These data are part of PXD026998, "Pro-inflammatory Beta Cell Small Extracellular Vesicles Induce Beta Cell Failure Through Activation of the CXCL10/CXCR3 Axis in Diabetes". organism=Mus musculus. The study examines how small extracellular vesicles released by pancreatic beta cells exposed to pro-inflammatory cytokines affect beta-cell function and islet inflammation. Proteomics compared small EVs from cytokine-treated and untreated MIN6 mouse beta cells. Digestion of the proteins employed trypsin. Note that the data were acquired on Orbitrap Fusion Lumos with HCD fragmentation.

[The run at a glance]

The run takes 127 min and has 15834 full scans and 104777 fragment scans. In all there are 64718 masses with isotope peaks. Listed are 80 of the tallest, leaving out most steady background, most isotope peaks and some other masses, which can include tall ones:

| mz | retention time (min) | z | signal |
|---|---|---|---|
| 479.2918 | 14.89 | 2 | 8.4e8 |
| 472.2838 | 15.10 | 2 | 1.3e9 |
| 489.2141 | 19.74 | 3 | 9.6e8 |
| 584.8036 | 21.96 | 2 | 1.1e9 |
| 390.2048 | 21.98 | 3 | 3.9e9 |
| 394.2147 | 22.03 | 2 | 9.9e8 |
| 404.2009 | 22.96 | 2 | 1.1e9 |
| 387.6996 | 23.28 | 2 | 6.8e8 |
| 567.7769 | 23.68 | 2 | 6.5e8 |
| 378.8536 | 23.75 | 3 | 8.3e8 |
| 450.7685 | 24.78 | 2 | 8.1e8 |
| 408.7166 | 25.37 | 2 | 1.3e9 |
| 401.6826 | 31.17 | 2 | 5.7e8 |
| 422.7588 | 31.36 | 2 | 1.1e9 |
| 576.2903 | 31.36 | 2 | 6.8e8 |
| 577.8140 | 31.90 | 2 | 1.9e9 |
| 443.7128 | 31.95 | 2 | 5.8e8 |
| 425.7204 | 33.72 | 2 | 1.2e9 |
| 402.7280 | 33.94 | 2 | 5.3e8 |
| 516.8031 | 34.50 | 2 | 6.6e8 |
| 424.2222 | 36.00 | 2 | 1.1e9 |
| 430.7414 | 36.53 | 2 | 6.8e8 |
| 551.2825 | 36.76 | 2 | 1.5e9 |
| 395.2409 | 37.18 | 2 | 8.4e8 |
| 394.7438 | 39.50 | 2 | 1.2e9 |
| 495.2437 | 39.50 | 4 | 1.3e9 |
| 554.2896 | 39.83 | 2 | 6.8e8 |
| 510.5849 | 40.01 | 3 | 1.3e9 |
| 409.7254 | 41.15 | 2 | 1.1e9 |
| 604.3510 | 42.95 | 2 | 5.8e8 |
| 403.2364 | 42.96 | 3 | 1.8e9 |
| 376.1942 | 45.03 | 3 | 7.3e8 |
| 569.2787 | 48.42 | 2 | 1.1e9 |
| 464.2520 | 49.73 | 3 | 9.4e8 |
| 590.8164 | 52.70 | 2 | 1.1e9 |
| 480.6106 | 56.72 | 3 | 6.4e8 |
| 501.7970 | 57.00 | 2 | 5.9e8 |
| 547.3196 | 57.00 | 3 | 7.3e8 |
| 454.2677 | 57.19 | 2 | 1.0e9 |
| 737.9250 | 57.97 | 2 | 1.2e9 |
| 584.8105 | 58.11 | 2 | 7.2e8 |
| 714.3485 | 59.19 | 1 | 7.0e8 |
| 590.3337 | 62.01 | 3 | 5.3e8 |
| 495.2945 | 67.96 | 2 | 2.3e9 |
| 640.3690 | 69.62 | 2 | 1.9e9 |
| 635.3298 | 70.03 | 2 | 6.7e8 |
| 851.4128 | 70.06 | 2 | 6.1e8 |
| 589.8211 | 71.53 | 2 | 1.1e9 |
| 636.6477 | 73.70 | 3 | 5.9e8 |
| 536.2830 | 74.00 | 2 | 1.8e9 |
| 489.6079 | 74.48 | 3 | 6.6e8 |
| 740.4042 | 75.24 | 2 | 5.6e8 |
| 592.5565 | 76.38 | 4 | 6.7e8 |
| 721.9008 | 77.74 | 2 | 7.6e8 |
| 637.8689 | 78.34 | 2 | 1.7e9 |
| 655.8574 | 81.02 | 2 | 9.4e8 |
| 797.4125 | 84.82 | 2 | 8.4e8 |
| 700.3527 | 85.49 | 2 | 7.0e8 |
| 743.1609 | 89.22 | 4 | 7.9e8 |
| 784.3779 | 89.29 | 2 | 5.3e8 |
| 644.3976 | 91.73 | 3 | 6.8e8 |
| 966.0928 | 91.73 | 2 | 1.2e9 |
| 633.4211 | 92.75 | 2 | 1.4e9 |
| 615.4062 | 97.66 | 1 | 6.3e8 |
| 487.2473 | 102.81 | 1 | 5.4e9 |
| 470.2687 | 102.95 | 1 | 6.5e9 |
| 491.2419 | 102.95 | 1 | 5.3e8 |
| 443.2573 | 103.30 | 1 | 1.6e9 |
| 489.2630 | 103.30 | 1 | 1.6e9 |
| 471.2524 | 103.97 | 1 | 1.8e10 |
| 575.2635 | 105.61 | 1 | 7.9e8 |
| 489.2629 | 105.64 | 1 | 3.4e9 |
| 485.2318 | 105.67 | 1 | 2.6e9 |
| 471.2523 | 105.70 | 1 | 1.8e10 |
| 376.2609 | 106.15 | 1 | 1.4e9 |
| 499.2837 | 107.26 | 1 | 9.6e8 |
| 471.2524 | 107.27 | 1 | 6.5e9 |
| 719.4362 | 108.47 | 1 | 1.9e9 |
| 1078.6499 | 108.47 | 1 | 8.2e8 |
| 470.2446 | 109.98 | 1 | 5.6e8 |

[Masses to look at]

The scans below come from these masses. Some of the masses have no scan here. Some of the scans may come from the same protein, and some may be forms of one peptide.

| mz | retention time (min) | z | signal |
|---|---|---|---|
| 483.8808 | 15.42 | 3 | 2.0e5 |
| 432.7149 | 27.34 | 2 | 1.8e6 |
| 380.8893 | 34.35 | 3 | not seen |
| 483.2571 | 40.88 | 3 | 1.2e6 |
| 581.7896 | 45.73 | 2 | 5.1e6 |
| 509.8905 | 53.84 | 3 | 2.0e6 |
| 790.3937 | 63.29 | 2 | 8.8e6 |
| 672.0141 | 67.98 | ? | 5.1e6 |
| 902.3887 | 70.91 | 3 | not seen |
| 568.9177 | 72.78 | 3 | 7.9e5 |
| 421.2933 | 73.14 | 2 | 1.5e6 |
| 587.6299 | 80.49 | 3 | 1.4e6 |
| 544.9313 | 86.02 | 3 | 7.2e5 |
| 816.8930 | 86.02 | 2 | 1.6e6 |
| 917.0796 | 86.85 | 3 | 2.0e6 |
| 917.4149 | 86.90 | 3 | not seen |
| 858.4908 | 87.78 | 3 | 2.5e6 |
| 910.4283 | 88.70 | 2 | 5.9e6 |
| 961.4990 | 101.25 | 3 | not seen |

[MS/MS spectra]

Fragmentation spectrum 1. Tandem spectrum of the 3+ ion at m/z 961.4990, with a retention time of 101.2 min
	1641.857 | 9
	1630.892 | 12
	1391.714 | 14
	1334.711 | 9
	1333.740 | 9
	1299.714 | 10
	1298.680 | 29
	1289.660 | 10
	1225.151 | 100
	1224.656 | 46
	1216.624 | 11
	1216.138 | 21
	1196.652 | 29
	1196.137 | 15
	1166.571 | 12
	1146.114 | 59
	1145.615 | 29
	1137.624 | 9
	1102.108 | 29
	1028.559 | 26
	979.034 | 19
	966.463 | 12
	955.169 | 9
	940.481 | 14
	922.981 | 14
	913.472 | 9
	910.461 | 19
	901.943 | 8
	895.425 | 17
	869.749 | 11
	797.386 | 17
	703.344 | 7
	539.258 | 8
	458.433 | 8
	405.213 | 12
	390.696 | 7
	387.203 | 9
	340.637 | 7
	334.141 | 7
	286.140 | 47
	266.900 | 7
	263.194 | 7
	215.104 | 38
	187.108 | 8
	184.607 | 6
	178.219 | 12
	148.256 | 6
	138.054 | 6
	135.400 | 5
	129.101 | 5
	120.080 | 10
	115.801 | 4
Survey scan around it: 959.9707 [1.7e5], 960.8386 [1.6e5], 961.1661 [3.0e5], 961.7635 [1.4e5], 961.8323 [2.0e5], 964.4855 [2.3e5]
Candidate sequences:
1. VDAFGTSFVLDVLLNHELLSSGYVER with an M+2 precursor, fairly high
Source protein: Disintegrin and metalloproteinase domain-containing protein 22 (Adam22, Q9R1V6)
Ions assigned: 1225.151 (y22 2+ iso1) | 1146.114 (y20 2+ iso1) | 286.140 (b3) | 1224.656 (y22 2+) | 215.104 (b2) | 1145.615 (y20 2+) | 1102.108 (y19 2+) | 1028.559 (y18 2+) | 1216.138 (y22-NH3 2+) | 979.034 (y17 2+) | 910.461 (y8) | 797.386 (y7) | 1196.137 (y21 2+) | 1289.660 (y11) | 120.080 (imm(F)) | 913.472 (y16-H2O 2+) | 955.169 (precursor-NH3 3+) | 187.108 (a2) | 334.141 (DAF internal)

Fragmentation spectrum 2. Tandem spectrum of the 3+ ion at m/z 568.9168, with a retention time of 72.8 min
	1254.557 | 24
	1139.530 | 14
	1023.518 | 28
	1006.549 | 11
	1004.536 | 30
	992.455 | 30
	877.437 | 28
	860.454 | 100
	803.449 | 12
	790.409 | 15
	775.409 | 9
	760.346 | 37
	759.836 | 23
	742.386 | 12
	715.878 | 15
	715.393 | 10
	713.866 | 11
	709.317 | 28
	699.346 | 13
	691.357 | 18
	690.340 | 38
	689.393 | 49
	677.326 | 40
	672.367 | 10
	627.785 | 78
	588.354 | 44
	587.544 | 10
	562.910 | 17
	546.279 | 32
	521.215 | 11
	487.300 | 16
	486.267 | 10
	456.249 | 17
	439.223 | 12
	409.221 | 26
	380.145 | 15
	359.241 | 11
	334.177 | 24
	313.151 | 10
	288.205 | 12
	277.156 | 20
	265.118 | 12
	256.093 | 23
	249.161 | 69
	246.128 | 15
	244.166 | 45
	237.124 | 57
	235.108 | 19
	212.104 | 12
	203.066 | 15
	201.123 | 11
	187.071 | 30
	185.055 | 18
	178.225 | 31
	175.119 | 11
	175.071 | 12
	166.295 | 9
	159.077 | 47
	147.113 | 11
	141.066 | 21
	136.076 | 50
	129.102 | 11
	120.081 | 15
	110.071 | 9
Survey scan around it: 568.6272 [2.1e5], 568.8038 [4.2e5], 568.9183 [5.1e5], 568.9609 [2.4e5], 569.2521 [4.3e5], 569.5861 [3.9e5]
Candidate sequences:
1. GETYDFDSIMHYAR, high
Source protein: Bone morphogenetic protein 1 (Bmp1, P98063) (or a close relative)
Ions assigned: 627.785 (y10 2+) | 136.076 (imm(Y)) | 159.077 (a2) | 677.326 (y5) | 546.279 (y4) | 187.071 (b2) | 992.455 (y8) | 877.437 (y7) | 709.317 (y11 2+) | 409.221 (y3) | 1254.557 (y10) | 759.836 (y12 2+) | 562.910 (precursor-H2O 3+) | 380.145 (TYD internal) | 790.409 (y6) | 120.081 (imm(F)) | 1139.530 (y9) | 439.223 (y7 2+) | 175.119 (y1) | 110.071 (imm(H))

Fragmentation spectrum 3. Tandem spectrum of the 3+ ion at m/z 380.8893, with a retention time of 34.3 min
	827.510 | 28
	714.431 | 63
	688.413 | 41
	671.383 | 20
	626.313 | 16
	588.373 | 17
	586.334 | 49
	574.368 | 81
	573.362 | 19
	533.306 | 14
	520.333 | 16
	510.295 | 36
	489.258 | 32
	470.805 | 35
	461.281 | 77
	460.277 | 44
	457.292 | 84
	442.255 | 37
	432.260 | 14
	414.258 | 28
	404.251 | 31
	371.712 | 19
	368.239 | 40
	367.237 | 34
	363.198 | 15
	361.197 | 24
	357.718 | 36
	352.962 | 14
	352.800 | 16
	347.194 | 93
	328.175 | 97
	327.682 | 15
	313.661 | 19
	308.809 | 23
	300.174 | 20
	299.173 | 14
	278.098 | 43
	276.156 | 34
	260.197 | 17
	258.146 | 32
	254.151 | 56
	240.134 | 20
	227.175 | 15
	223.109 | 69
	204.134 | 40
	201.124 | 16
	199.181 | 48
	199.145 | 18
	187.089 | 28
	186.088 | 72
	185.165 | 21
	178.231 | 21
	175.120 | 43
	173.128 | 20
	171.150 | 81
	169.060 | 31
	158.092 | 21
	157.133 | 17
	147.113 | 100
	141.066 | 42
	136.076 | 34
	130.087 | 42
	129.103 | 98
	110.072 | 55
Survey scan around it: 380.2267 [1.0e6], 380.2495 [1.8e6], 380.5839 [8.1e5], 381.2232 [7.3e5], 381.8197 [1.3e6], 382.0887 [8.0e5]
Candidate sequences:
1. RGGGPQAISIGK, fairly high
Source protein: Bone morphogenetic protein 1 (Bmp1, P98063) (or a close relative)
Ions assigned: 147.113 (y1) | 129.103 (y1-H2O) | 328.175 (b4) | 130.087 (y1-NH3) | 204.134 (y2) | 489.258 (b11-NH3 2+) | 404.251 (y4) | 588.373 (y6)
Another precursor seems to contribute: VVLLKEPGKR (3+, m/z 380.25): 175.120 (y1) | 199.145 (b2) | 457.292 (y4) | 586.334 (y5) | 714.431 (y6) | 827.510 (y7)

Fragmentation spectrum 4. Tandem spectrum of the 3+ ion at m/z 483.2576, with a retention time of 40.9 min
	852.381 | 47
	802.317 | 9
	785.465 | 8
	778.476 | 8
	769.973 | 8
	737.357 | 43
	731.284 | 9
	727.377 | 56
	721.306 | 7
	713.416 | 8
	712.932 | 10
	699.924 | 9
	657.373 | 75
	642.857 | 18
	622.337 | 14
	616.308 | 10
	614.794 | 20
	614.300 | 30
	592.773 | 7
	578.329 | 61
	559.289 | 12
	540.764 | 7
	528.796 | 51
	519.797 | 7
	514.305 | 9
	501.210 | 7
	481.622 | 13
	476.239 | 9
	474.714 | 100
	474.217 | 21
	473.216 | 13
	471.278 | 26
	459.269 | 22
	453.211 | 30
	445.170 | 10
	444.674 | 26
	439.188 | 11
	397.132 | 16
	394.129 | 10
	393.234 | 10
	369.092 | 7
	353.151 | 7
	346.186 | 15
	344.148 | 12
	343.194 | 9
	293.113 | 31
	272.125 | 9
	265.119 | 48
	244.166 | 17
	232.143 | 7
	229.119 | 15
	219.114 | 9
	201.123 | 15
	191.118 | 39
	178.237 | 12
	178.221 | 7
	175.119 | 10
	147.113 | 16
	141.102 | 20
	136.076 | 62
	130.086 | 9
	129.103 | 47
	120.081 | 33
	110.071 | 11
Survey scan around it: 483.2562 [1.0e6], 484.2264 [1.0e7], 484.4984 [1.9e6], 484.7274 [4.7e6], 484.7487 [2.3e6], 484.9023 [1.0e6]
Candidate sequences:
1. YEVN[Deamidated]GVKPSIGQR, high
Source protein: Bone morphogenetic protein 1 (Bmp1, P98063)
Ions assigned: 657.373 (y6) | 136.076 (imm(Y)) | 578.329 (y11 2+) | 528.796 (y10 2+) | 265.119 (a2) | 293.113 (b2) | 471.278 (y9 2+) | 642.857 (y12 2+) | 344.148 (EVN[Deamidated] internal) | 175.119 (y1) | 393.234 (y7 2+) | 272.125 (VN[Deamidated]G internal) | 785.465 (y7) | 519.797 (y10-H2O 2+)

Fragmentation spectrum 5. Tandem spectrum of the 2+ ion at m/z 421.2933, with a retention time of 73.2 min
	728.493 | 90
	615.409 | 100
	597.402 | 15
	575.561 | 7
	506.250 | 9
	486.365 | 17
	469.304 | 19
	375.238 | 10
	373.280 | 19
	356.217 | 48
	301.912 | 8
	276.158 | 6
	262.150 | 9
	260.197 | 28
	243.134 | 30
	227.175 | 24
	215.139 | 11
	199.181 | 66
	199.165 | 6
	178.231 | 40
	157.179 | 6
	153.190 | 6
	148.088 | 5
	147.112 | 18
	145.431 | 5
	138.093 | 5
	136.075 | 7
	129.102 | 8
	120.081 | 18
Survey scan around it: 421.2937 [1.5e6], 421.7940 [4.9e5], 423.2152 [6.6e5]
Candidate sequences:
1. IELLILK, low
2. LELLILK, low
Mass alone cannot separate the I and L versions.
Source protein: Lung adenoma susceptibility protein 2 (Las2, Q8CB14)
Ions assigned (first sequence): 728.493 (y6) | 199.181 (LL-CO internal) | 356.217 (b3) | 243.134 (b2) | 260.197 (y2) | 227.175 (LL internal) | 469.304 (b4) | 373.280 (y3) | 147.112 (y1) | 486.365 (y4) | 215.139 (a2) | 129.102 (y1-H2O)

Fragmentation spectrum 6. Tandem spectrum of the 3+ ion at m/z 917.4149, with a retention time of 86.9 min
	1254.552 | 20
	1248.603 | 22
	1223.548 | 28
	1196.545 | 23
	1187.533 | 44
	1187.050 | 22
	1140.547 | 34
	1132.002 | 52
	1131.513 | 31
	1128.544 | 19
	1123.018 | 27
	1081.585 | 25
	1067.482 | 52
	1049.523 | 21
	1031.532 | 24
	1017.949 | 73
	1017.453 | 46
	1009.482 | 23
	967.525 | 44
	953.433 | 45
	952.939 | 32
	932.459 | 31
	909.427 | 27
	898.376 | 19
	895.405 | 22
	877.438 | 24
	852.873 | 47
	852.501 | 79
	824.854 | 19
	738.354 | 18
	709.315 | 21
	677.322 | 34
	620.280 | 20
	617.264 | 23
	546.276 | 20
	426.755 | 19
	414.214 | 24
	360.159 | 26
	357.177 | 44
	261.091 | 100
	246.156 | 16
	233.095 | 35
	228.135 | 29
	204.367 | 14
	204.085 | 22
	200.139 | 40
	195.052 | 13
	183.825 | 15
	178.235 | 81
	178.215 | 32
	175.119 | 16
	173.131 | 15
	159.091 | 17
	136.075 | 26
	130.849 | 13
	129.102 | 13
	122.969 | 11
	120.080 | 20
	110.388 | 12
Candidate sequences:
1. MEVQEVESLGETYDFDSIMHYAR with an M+1 precursor, high
Source protein: Bone morphogenetic protein 1 (Bmp1, P98063)
Ions assigned: 261.091 (b2) | 1017.949 (y17 2+ iso1) | 852.873 (y14 2+) | 1017.453 (y17 2+) | 953.433 (y16 2+ iso1) | 357.177 (EVQ internal) | 233.095 (a2) | 677.322 (y5) | 952.939 (y16 2+) | 1131.513 (y19 2+) | 909.427 (y15 2+) | 360.159 (b3) | 136.075 (imm(Y)) | 877.438 (y7) | 617.264 (b5) | 709.315 (y11 2+) | 546.276 (y4) | 1254.552 (y10) | 120.080 (imm(F)) | 246.156 (y2) | 175.119 (y1)

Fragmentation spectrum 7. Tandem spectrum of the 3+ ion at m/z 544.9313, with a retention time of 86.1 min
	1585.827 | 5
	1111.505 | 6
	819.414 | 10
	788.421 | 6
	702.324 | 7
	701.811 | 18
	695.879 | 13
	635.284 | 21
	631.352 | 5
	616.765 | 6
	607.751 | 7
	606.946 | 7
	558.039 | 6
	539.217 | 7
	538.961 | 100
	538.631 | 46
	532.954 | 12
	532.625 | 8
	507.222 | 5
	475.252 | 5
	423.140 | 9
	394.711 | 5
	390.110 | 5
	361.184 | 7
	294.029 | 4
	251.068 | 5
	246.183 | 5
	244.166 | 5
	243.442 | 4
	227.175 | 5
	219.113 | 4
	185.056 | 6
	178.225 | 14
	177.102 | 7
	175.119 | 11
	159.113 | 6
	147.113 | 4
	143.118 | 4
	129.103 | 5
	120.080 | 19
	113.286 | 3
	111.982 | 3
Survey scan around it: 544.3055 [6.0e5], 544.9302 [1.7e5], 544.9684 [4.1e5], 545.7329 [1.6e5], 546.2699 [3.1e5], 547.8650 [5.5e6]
Candidate sequences:
1. GFFAVYEAIC[Carbamidomethyl]GGDVK, fairly high
Source protein: Bone morphogenetic protein 1 (Bmp1, P98063)
Ions assigned: 635.284 (y6) | 120.080 (imm(F)) | 819.414 (y8) | 177.102 (a2) | 1111.505 (y10) | 246.183 (y2) | 475.252 (y5) | 129.103 (y1-H2O) | 147.113 (y1)

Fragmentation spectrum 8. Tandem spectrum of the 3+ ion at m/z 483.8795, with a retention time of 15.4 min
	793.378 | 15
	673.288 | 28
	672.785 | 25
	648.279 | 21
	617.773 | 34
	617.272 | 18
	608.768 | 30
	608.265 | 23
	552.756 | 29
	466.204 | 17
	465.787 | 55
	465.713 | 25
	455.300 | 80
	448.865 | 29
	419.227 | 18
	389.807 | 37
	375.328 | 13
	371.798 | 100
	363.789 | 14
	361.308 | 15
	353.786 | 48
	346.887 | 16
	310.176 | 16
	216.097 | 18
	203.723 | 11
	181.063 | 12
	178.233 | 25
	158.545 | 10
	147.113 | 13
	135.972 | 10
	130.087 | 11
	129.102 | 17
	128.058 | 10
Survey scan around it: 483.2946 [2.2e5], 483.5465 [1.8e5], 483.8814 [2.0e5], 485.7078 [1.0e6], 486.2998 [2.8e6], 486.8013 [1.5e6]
Candidate sequences:
1. SQESSHC[Carbamidomethyl]HSVYK with an M+1 precursor, high
Source protein: Disintegrin and metalloproteinase domain-containing protein 22 (Adam22, Q9R1V6)
Ions assigned: 617.773 (y10 2+ iso1) | 608.768 (y10-NH3 2+) | 552.756 (y9 2+) | 673.288 (y11-NH3 2+ iso1) | 465.713 (y7 2+) | 672.785 (y11-NH3 2+) | 608.265 (y10-H2O 2+) | 617.272 (y10 2+) | 216.097 (b2) | 129.102 (y1-H2O) | 310.176 (y2) | 793.378 (y6) | 147.113 (y1) | 130.087 (y1-NH3)

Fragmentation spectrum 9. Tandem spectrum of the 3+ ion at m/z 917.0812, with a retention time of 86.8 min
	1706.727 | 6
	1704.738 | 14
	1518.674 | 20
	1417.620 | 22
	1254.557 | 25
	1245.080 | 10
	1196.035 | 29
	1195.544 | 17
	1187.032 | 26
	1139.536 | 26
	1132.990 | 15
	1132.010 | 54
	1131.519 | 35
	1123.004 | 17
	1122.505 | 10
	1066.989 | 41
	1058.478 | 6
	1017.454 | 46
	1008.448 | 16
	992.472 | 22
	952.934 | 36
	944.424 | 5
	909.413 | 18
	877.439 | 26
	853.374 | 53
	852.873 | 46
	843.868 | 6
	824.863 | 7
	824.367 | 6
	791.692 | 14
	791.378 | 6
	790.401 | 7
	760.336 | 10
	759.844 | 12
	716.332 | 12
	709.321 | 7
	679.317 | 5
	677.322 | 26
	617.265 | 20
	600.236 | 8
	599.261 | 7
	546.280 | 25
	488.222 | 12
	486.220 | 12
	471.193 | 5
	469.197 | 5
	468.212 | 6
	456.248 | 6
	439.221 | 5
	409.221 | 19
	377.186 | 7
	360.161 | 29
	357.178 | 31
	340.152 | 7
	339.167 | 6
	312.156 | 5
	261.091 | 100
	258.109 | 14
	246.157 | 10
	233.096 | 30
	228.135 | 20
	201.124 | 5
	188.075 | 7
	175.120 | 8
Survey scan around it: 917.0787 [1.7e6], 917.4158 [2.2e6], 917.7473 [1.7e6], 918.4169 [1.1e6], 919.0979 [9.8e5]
Against scan 2, this peptide measures about 1044.49 Da heavier. The peaks in common include that scan's y6, y7, y7 2+, y8, y9, y10, y11 2+ and y12 2+.
Candidate sequences:
1. MEVQEVESLGETYDFDSIMHYAR, high
Source protein: Bone morphogenetic protein 1 (Bmp1, P98063)
Ions assigned: 261.091 (b2) | 853.374 (y14 2+ iso1) | 852.873 (y14 2+) | 1017.454 (y17 2+) | 1066.989 (y18 2+) | 952.934 (y16 2+) | 1131.519 (y19 2+) | 357.178 (EVQ internal) | 233.096 (a2) | 1196.035 (y20 2+ iso1) | 360.161 (b3) | 1139.536 (y9) | 1187.032 (y20-NH3 2+) | 677.322 (y5) | 877.439 (y7) | 546.280 (y4) | 1254.557 (y10) | 992.472 (y8) | 1417.620 (y11) | 228.135 (VQ internal) | 1518.674 (y12) | 617.265 (b5) | 409.221 (y3) | 909.413 (y15 2+) | 1195.544 (y20 2+) | 1123.004 (y19-NH3 2+) | 1008.448 (y17-H2O 2+) | 1704.738 (y14) | 258.109 (QE internal) | 759.844 (y12 2+) | 716.332 (b6) | 488.222 (b4) | 486.220 (EVQE internal) | 1122.505 (y9-NH3) | 1245.080 (y21 2+) | 246.157 (y2) | 175.120 (y1) | 600.236 (b5-NH3) | 790.401 (y6) | 709.321 (y11 2+) | 824.863 (y13 2+ iso1) | 456.248 (VQEV internal) | 1058.478 (y18-NH3 2+) | 824.367 (y13 2+) | 339.167 (y5 2+) | 843.868 (y14-H2O 2+) | 201.124 (SL internal) | 944.424 (y16-NH3 2+) | 439.221 (y7 2+) | 471.193 (b4-NH3)

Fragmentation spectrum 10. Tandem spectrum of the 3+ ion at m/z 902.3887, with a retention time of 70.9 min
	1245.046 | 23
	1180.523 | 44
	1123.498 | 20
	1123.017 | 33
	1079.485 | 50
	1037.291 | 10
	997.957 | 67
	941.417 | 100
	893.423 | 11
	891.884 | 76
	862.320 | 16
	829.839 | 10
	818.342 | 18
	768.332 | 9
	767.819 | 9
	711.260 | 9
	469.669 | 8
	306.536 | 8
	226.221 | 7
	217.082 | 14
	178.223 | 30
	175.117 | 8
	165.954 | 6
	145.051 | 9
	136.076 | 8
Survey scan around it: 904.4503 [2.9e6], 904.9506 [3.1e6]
Candidate sequences:
1. TDEDSYIVFTYRPC[Carbamidomethyl]GC[Carbamidomethyl]C[Carbamidomethyl]SYVGR, fairly high
Source protein: Bone morphogenetic protein 1 (Bmp1, P98063)
Ions assigned: 941.417 (y15 2+) | 891.884 (y14 2+) | 997.957 (y16 2+) | 1079.485 (y17 2+) | 1180.523 (y19 2+) | 1123.017 (y18 2+) | 1245.046 (y20 2+) | 818.342 (y13 2+) | 217.082 (b2) | 767.819 (y12 2+) | 711.260 (b6) | 175.117 (y1) | 136.076 (imm(Y))

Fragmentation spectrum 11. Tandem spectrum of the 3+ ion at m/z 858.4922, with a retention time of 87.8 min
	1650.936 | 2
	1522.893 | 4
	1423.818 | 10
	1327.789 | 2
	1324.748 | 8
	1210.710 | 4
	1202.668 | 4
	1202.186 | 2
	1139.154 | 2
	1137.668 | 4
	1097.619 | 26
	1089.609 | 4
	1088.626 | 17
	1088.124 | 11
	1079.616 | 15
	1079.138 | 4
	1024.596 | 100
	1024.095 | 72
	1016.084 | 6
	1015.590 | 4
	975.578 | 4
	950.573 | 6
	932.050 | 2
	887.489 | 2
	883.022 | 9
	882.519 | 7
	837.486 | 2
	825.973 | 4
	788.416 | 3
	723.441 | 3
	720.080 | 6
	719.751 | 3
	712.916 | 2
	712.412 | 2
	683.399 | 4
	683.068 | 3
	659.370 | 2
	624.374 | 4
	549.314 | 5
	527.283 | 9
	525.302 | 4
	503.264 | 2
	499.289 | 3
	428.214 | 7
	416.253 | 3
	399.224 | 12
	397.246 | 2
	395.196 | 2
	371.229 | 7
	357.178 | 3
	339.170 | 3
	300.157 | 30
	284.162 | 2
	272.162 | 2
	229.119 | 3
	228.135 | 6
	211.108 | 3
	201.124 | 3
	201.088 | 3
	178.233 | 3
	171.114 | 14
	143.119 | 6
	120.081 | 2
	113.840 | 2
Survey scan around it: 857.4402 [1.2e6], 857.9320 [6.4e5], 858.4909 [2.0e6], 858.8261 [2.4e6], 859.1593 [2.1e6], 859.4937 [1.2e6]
Candidate sequences:
1. VAEVQPSVLQVVNLPLVERPVC[Carbamidomethyl]K, high
Ions assigned: 1024.596 (y18 2+ iso1) | 1024.095 (y18 2+) | 300.157 (b3) | 1097.619 (y9) | 1088.626 (y19 2+ iso1) | 1079.616 (y9-H2O) | 171.114 (b2) | 399.224 (b4) | 1088.124 (y19 2+) | 1423.818 (y12) | 527.283 (b5) | 883.022 (y15 2+ iso1) | 1324.748 (y11) | 428.214 (AEVQ internal) | 371.229 (a4) | 882.519 (y15 2+) | 1016.084 (y18-NH3 2+ iso1) | 228.135 (VQ internal) | 143.119 (a2) | 549.314 (y9 2+) | 1015.590 (y18-NH3 2+) | 1210.710 (y10) | 825.973 (y14 2+) | 525.302 (PSVLQ internal) | 1137.668 (y20 2+) | 975.578 (y17 2+) | 624.374 (PSVLQV internal) | 1079.138 (y19-H2O 2+) | 1522.893 (y13) | 339.170 (EVQ-H2O internal) | 201.088 (AE internal) | 357.178 (EVQ internal) | 201.124 (EV-CO internal) | 788.416 (y6) | 499.289 (a5) | 211.108 (EV-H2O internal) | 229.119 (EV internal) | 659.370 (y5) | 932.050 (y16 2+) | 712.916 (y12 2+ iso1) | 712.412 (y12 2+) | 1202.186 (y21 2+) | 887.489 (y7) | 284.162 (PSV internal) | 1650.936 (y14) | 503.264 (y4) | 397.246 (PSVL internal) | 272.162 (a3)

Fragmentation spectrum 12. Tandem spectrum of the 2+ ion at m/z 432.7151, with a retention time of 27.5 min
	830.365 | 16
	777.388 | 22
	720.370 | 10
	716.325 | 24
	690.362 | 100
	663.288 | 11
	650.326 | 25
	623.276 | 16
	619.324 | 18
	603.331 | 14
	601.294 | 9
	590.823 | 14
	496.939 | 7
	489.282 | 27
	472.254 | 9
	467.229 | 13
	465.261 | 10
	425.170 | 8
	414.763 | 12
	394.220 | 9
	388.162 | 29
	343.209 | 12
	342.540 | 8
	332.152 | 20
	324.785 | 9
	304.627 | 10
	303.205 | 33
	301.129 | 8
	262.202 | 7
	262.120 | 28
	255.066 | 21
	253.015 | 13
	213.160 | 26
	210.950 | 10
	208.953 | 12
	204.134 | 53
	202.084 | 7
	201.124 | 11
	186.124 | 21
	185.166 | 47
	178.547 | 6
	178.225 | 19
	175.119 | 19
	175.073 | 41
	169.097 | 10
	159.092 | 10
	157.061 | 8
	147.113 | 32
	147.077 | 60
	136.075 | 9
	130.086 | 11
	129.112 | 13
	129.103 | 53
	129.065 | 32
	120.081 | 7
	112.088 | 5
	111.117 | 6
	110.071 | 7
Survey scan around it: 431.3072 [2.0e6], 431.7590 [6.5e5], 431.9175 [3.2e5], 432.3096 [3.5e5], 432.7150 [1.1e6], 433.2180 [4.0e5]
Candidate sequences:
1. SSSNWVGK, high
Source protein: Bone morphogenetic protein 1 (Bmp1, P98063) (or a close relative)
Ions assigned: 690.362 (y6) | 147.077 (a2) | 204.134 (y2) | 129.103 (y1-H2O) | 175.073 (b2) | 303.205 (y3) | 147.113 (y1) | 388.162 (SNW internal) | 489.282 (y4) | 777.388 (y7) | 186.124 (y2-H2O) | 603.331 (y5) | 130.086 (y1-NH3) | 159.092 (imm(W)) | 472.254 (y4-NH3) | 157.061 (b2-H2O)

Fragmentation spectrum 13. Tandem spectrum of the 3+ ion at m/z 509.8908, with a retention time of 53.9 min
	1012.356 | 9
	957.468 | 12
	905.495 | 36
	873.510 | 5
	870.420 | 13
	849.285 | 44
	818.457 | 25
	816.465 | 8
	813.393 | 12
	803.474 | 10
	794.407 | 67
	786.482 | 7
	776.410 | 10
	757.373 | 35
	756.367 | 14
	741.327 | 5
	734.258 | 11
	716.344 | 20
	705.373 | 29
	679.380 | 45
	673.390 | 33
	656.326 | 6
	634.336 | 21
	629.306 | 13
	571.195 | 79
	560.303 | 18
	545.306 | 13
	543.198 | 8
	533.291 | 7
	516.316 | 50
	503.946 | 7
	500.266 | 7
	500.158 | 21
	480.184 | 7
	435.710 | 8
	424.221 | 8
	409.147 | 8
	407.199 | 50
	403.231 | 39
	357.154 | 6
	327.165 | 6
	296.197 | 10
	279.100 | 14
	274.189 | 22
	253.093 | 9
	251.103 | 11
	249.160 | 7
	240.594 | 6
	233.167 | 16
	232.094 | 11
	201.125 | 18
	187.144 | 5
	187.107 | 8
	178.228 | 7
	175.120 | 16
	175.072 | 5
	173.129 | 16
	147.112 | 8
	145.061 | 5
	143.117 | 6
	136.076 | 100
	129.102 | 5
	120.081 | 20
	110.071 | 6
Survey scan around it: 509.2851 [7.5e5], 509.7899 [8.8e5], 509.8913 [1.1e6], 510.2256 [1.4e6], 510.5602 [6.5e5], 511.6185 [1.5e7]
Candidate sequences:
1. HDSC[Carbamidomethyl]AYDYLEVR, high
Source protein: Bone morphogenetic protein 1 (Bmp1, P98063)
Ions assigned: 136.076 (imm(Y)) | 571.195 (b5) | 794.407 (y6) | 516.316 (y4) | 679.380 (y5) | 849.285 (b7) | 403.231 (y3) | 274.189 (y2) | 500.158 (b4) | 175.120 (y1) | 279.100 (YD internal) | 957.468 (y7) | 734.258 (b6) | 251.103 (YD-CO internal) | 253.093 (b2) | 1012.356 (b8) | 543.198 (a5) | 110.071 (imm(H))

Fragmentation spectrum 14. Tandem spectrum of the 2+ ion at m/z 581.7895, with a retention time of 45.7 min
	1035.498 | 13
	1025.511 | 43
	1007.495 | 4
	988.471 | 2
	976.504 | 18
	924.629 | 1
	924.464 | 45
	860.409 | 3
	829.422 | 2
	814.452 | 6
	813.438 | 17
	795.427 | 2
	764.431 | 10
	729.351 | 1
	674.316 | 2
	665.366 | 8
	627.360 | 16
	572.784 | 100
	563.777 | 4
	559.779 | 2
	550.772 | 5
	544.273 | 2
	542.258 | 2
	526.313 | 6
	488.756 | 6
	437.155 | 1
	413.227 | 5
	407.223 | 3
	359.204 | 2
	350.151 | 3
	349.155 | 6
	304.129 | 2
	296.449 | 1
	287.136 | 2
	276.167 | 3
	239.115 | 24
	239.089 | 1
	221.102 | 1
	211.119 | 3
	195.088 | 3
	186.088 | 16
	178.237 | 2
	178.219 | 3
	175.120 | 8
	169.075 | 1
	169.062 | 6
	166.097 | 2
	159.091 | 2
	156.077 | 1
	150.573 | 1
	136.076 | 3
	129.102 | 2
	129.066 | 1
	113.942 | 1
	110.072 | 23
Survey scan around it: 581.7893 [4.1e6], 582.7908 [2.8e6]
Candidate sequences:
1. HTC[Carbamidomethyl]VTFLER, medium
2. HTC[Carbamidomethyl]VTFIER, very low
Mass alone cannot separate the I and L versions.
Source protein: Bone morphogenetic protein 1 (Bmp1, P98063)
Ions assigned (first sequence): 572.784 (precursor-H2O 2+) | 924.464 (y7) | 1025.511 (y8) | 239.115 (b2) | 110.072 (imm(H)) | 764.431 (y6) | 175.120 (y1) | 665.366 (y5) | 1007.495 (y8-H2O) | 211.119 (a2) | 287.136 (y2-NH3) | 221.102 (b2-H2O)

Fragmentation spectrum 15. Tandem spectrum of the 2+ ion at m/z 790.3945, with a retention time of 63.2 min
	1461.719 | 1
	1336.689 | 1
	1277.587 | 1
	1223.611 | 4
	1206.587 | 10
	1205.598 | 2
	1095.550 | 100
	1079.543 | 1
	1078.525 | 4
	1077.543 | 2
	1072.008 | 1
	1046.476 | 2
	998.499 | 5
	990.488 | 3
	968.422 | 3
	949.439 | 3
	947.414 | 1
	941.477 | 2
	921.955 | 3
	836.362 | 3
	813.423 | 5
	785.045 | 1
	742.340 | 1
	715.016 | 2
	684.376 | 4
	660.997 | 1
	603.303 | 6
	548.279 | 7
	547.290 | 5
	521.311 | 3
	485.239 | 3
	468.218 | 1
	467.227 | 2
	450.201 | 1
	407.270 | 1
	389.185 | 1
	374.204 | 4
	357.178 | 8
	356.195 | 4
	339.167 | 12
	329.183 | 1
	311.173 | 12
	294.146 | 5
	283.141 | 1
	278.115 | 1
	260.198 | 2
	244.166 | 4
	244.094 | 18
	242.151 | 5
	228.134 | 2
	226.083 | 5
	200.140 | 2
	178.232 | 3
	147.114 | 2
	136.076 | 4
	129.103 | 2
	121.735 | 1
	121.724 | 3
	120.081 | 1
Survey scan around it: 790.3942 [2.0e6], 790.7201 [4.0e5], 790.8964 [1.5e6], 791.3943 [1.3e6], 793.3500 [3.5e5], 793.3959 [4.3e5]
Candidate sequences:
1. ENIQPGQEYNFLK, high
Source protein: Bone morphogenetic protein 1 (Bmp1, P98063) (or a close relative)
Ions assigned: 1095.550 (y9) | 244.094 (b2) | 339.167 (b3-H2O) | 1206.587 (y10-NH3) | 357.178 (b3) | 548.279 (y9 2+) | 603.303 (y10-H2O 2+) | 242.151 (IQ internal) | 998.499 (y8) | 226.083 (b2-H2O) | 813.423 (y6) | 356.195 (NIQ internal) | 684.376 (y5) | 1223.611 (y10) | 1078.525 (y9-NH3) | 136.076 (imm(Y)) | 485.239 (b4) | 521.311 (y4) | 147.114 (y1) | 1205.598 (y10-H2O) | 1077.543 (y9-H2O) | 129.103 (y1-H2O) | 467.227 (b4-H2O) | 200.140 (NI-CO internal) | 941.477 (y7) | 260.198 (y2) | 228.134 (NI internal) | 329.183 (a3) | 1336.689 (y11) | 283.141 (QPG internal) | 407.270 (y3) | 278.115 (YN internal) | 120.081 (imm(F))

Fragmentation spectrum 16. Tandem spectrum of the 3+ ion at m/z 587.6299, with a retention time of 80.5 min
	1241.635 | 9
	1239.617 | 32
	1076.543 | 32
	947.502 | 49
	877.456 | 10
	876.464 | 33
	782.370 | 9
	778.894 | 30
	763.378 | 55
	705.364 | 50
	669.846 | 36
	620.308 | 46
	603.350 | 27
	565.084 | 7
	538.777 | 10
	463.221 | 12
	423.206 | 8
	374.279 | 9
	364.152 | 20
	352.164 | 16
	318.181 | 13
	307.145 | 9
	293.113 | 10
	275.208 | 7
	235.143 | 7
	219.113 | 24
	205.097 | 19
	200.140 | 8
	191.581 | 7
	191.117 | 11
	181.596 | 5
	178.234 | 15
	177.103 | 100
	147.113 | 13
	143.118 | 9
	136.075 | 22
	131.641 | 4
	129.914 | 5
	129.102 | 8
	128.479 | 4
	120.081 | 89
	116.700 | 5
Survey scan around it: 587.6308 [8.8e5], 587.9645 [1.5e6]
Compared with scan 7, this peptide measures about 128.10 Da heavier. The peaks in common include scan 7's y1. Moved by the same mass: that scan's y2 to 374.279 (y3 here), y5 to 603.350 (y6 here), y6 to 763.378 (y7 here), y8 to 947.502 (y9 here), y10 to 1239.617 (y11 here).
Candidate sequences:
1. GFFAVYEAIC[Carbamidomethyl]GGDVKK, high
Source protein: Bone morphogenetic protein 1 (Bmp1, P98063)
Ions assigned: 177.103 (a2) | 120.081 (imm(F)) | 763.378 (y7) | 705.364 (y13 2+) | 947.502 (y9) | 620.308 (y11 2+) | 669.846 (y12 2+) | 876.464 (y8) | 1239.617 (y11) | 1076.543 (y10) | 778.894 (y14 2+) | 603.350 (y6) | 219.113 (FA internal) | 136.075 (imm(Y)) | 364.152 (YEA internal) | 205.097 (b2) | 352.164 (b3) | 318.181 (FAV internal) | 147.113 (y1) | 463.221 (AVYE internal) | 191.117 (FA-CO internal) | 293.113 (YE internal) | 538.777 (y10 2+) | 374.279 (y3) | 423.206 (b4) | 129.102 (y1-H2O) | 275.208 (y2)

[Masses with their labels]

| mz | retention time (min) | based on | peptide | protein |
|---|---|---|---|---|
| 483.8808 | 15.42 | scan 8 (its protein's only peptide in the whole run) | SQESSHC[Carbamidomethyl]HSVYK with an M+1 precursor | Adam22 (rests on one peptide) |
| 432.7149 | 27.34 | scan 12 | SSSNWVGK | Bmp1 (or a close relative) |
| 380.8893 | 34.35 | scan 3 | RGGGPQAISIGK | Bmp1 (or a close relative) |
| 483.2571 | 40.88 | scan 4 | YEVN[Deamidated]GVKPSIGQR | Bmp1 |
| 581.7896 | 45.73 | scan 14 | HTC[Carbamidomethyl]VTFLER (I or L uncertain) | Bmp1 |
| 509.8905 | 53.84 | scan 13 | HDSC[Carbamidomethyl]AYDYLEVR | Bmp1 |
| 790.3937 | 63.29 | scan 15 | ENIQPGQEYNFLK | Bmp1 (or a close relative) |
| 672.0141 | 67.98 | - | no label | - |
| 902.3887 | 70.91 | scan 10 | TDEDSYIVFTYRPC[Carbamidomethyl]GC[Carbamidomethyl]C[Carbamidomethyl]SYVGR | Bmp1 |
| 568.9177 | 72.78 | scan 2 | GETYDFDSIMHYAR | Bmp1 (or a close relative) |
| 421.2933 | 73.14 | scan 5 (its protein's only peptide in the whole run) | IELLILK (I or L uncertain) | Las2 (rests on one peptide) |
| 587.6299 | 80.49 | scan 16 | GFFAVYEAIC[Carbamidomethyl]GGDVKK | Bmp1 |
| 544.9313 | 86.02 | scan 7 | GFFAVYEAIC[Carbamidomethyl]GGDVK | Bmp1 |
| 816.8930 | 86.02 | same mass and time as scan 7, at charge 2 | GFFAVYEAIC[Carbamidomethyl]GGDVK | Bmp1 |
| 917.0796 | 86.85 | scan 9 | MEVQEVESLGETYDFDSIMHYAR | Bmp1 |
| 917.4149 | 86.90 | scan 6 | MEVQEVESLGETYDFDSIMHYAR with an M+1 precursor | Bmp1 |
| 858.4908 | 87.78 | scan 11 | VAEVQPSVLQVVNLPLVERPVC[Carbamidomethyl]K | - |
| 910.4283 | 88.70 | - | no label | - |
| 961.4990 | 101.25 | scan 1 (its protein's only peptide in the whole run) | VDAFGTSFVLDVLLNHELLSSGYVER with an M+2 precursor | Adam22 (rests on one peptide) |

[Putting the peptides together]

- Scans 1 and 8: 2 peptides of Disintegrin and metalloproteinase domain-containing protein 22 (Adam22, Q9R1V6). These scans cover residues 91-116 and 176-187 of its 904 residues.
- Scans 2, 3, 4, 6, 7, 9, 10, 12, 13, 14, 15 and 16: 11 peptides of Bone morphogenetic protein 1 (Bmp1, P98063). These scans cover residues 166-208, 244-279, 295-307, 423-446 and 490-501 of its 991 residues. 4 of the peptides could also come from a close relative.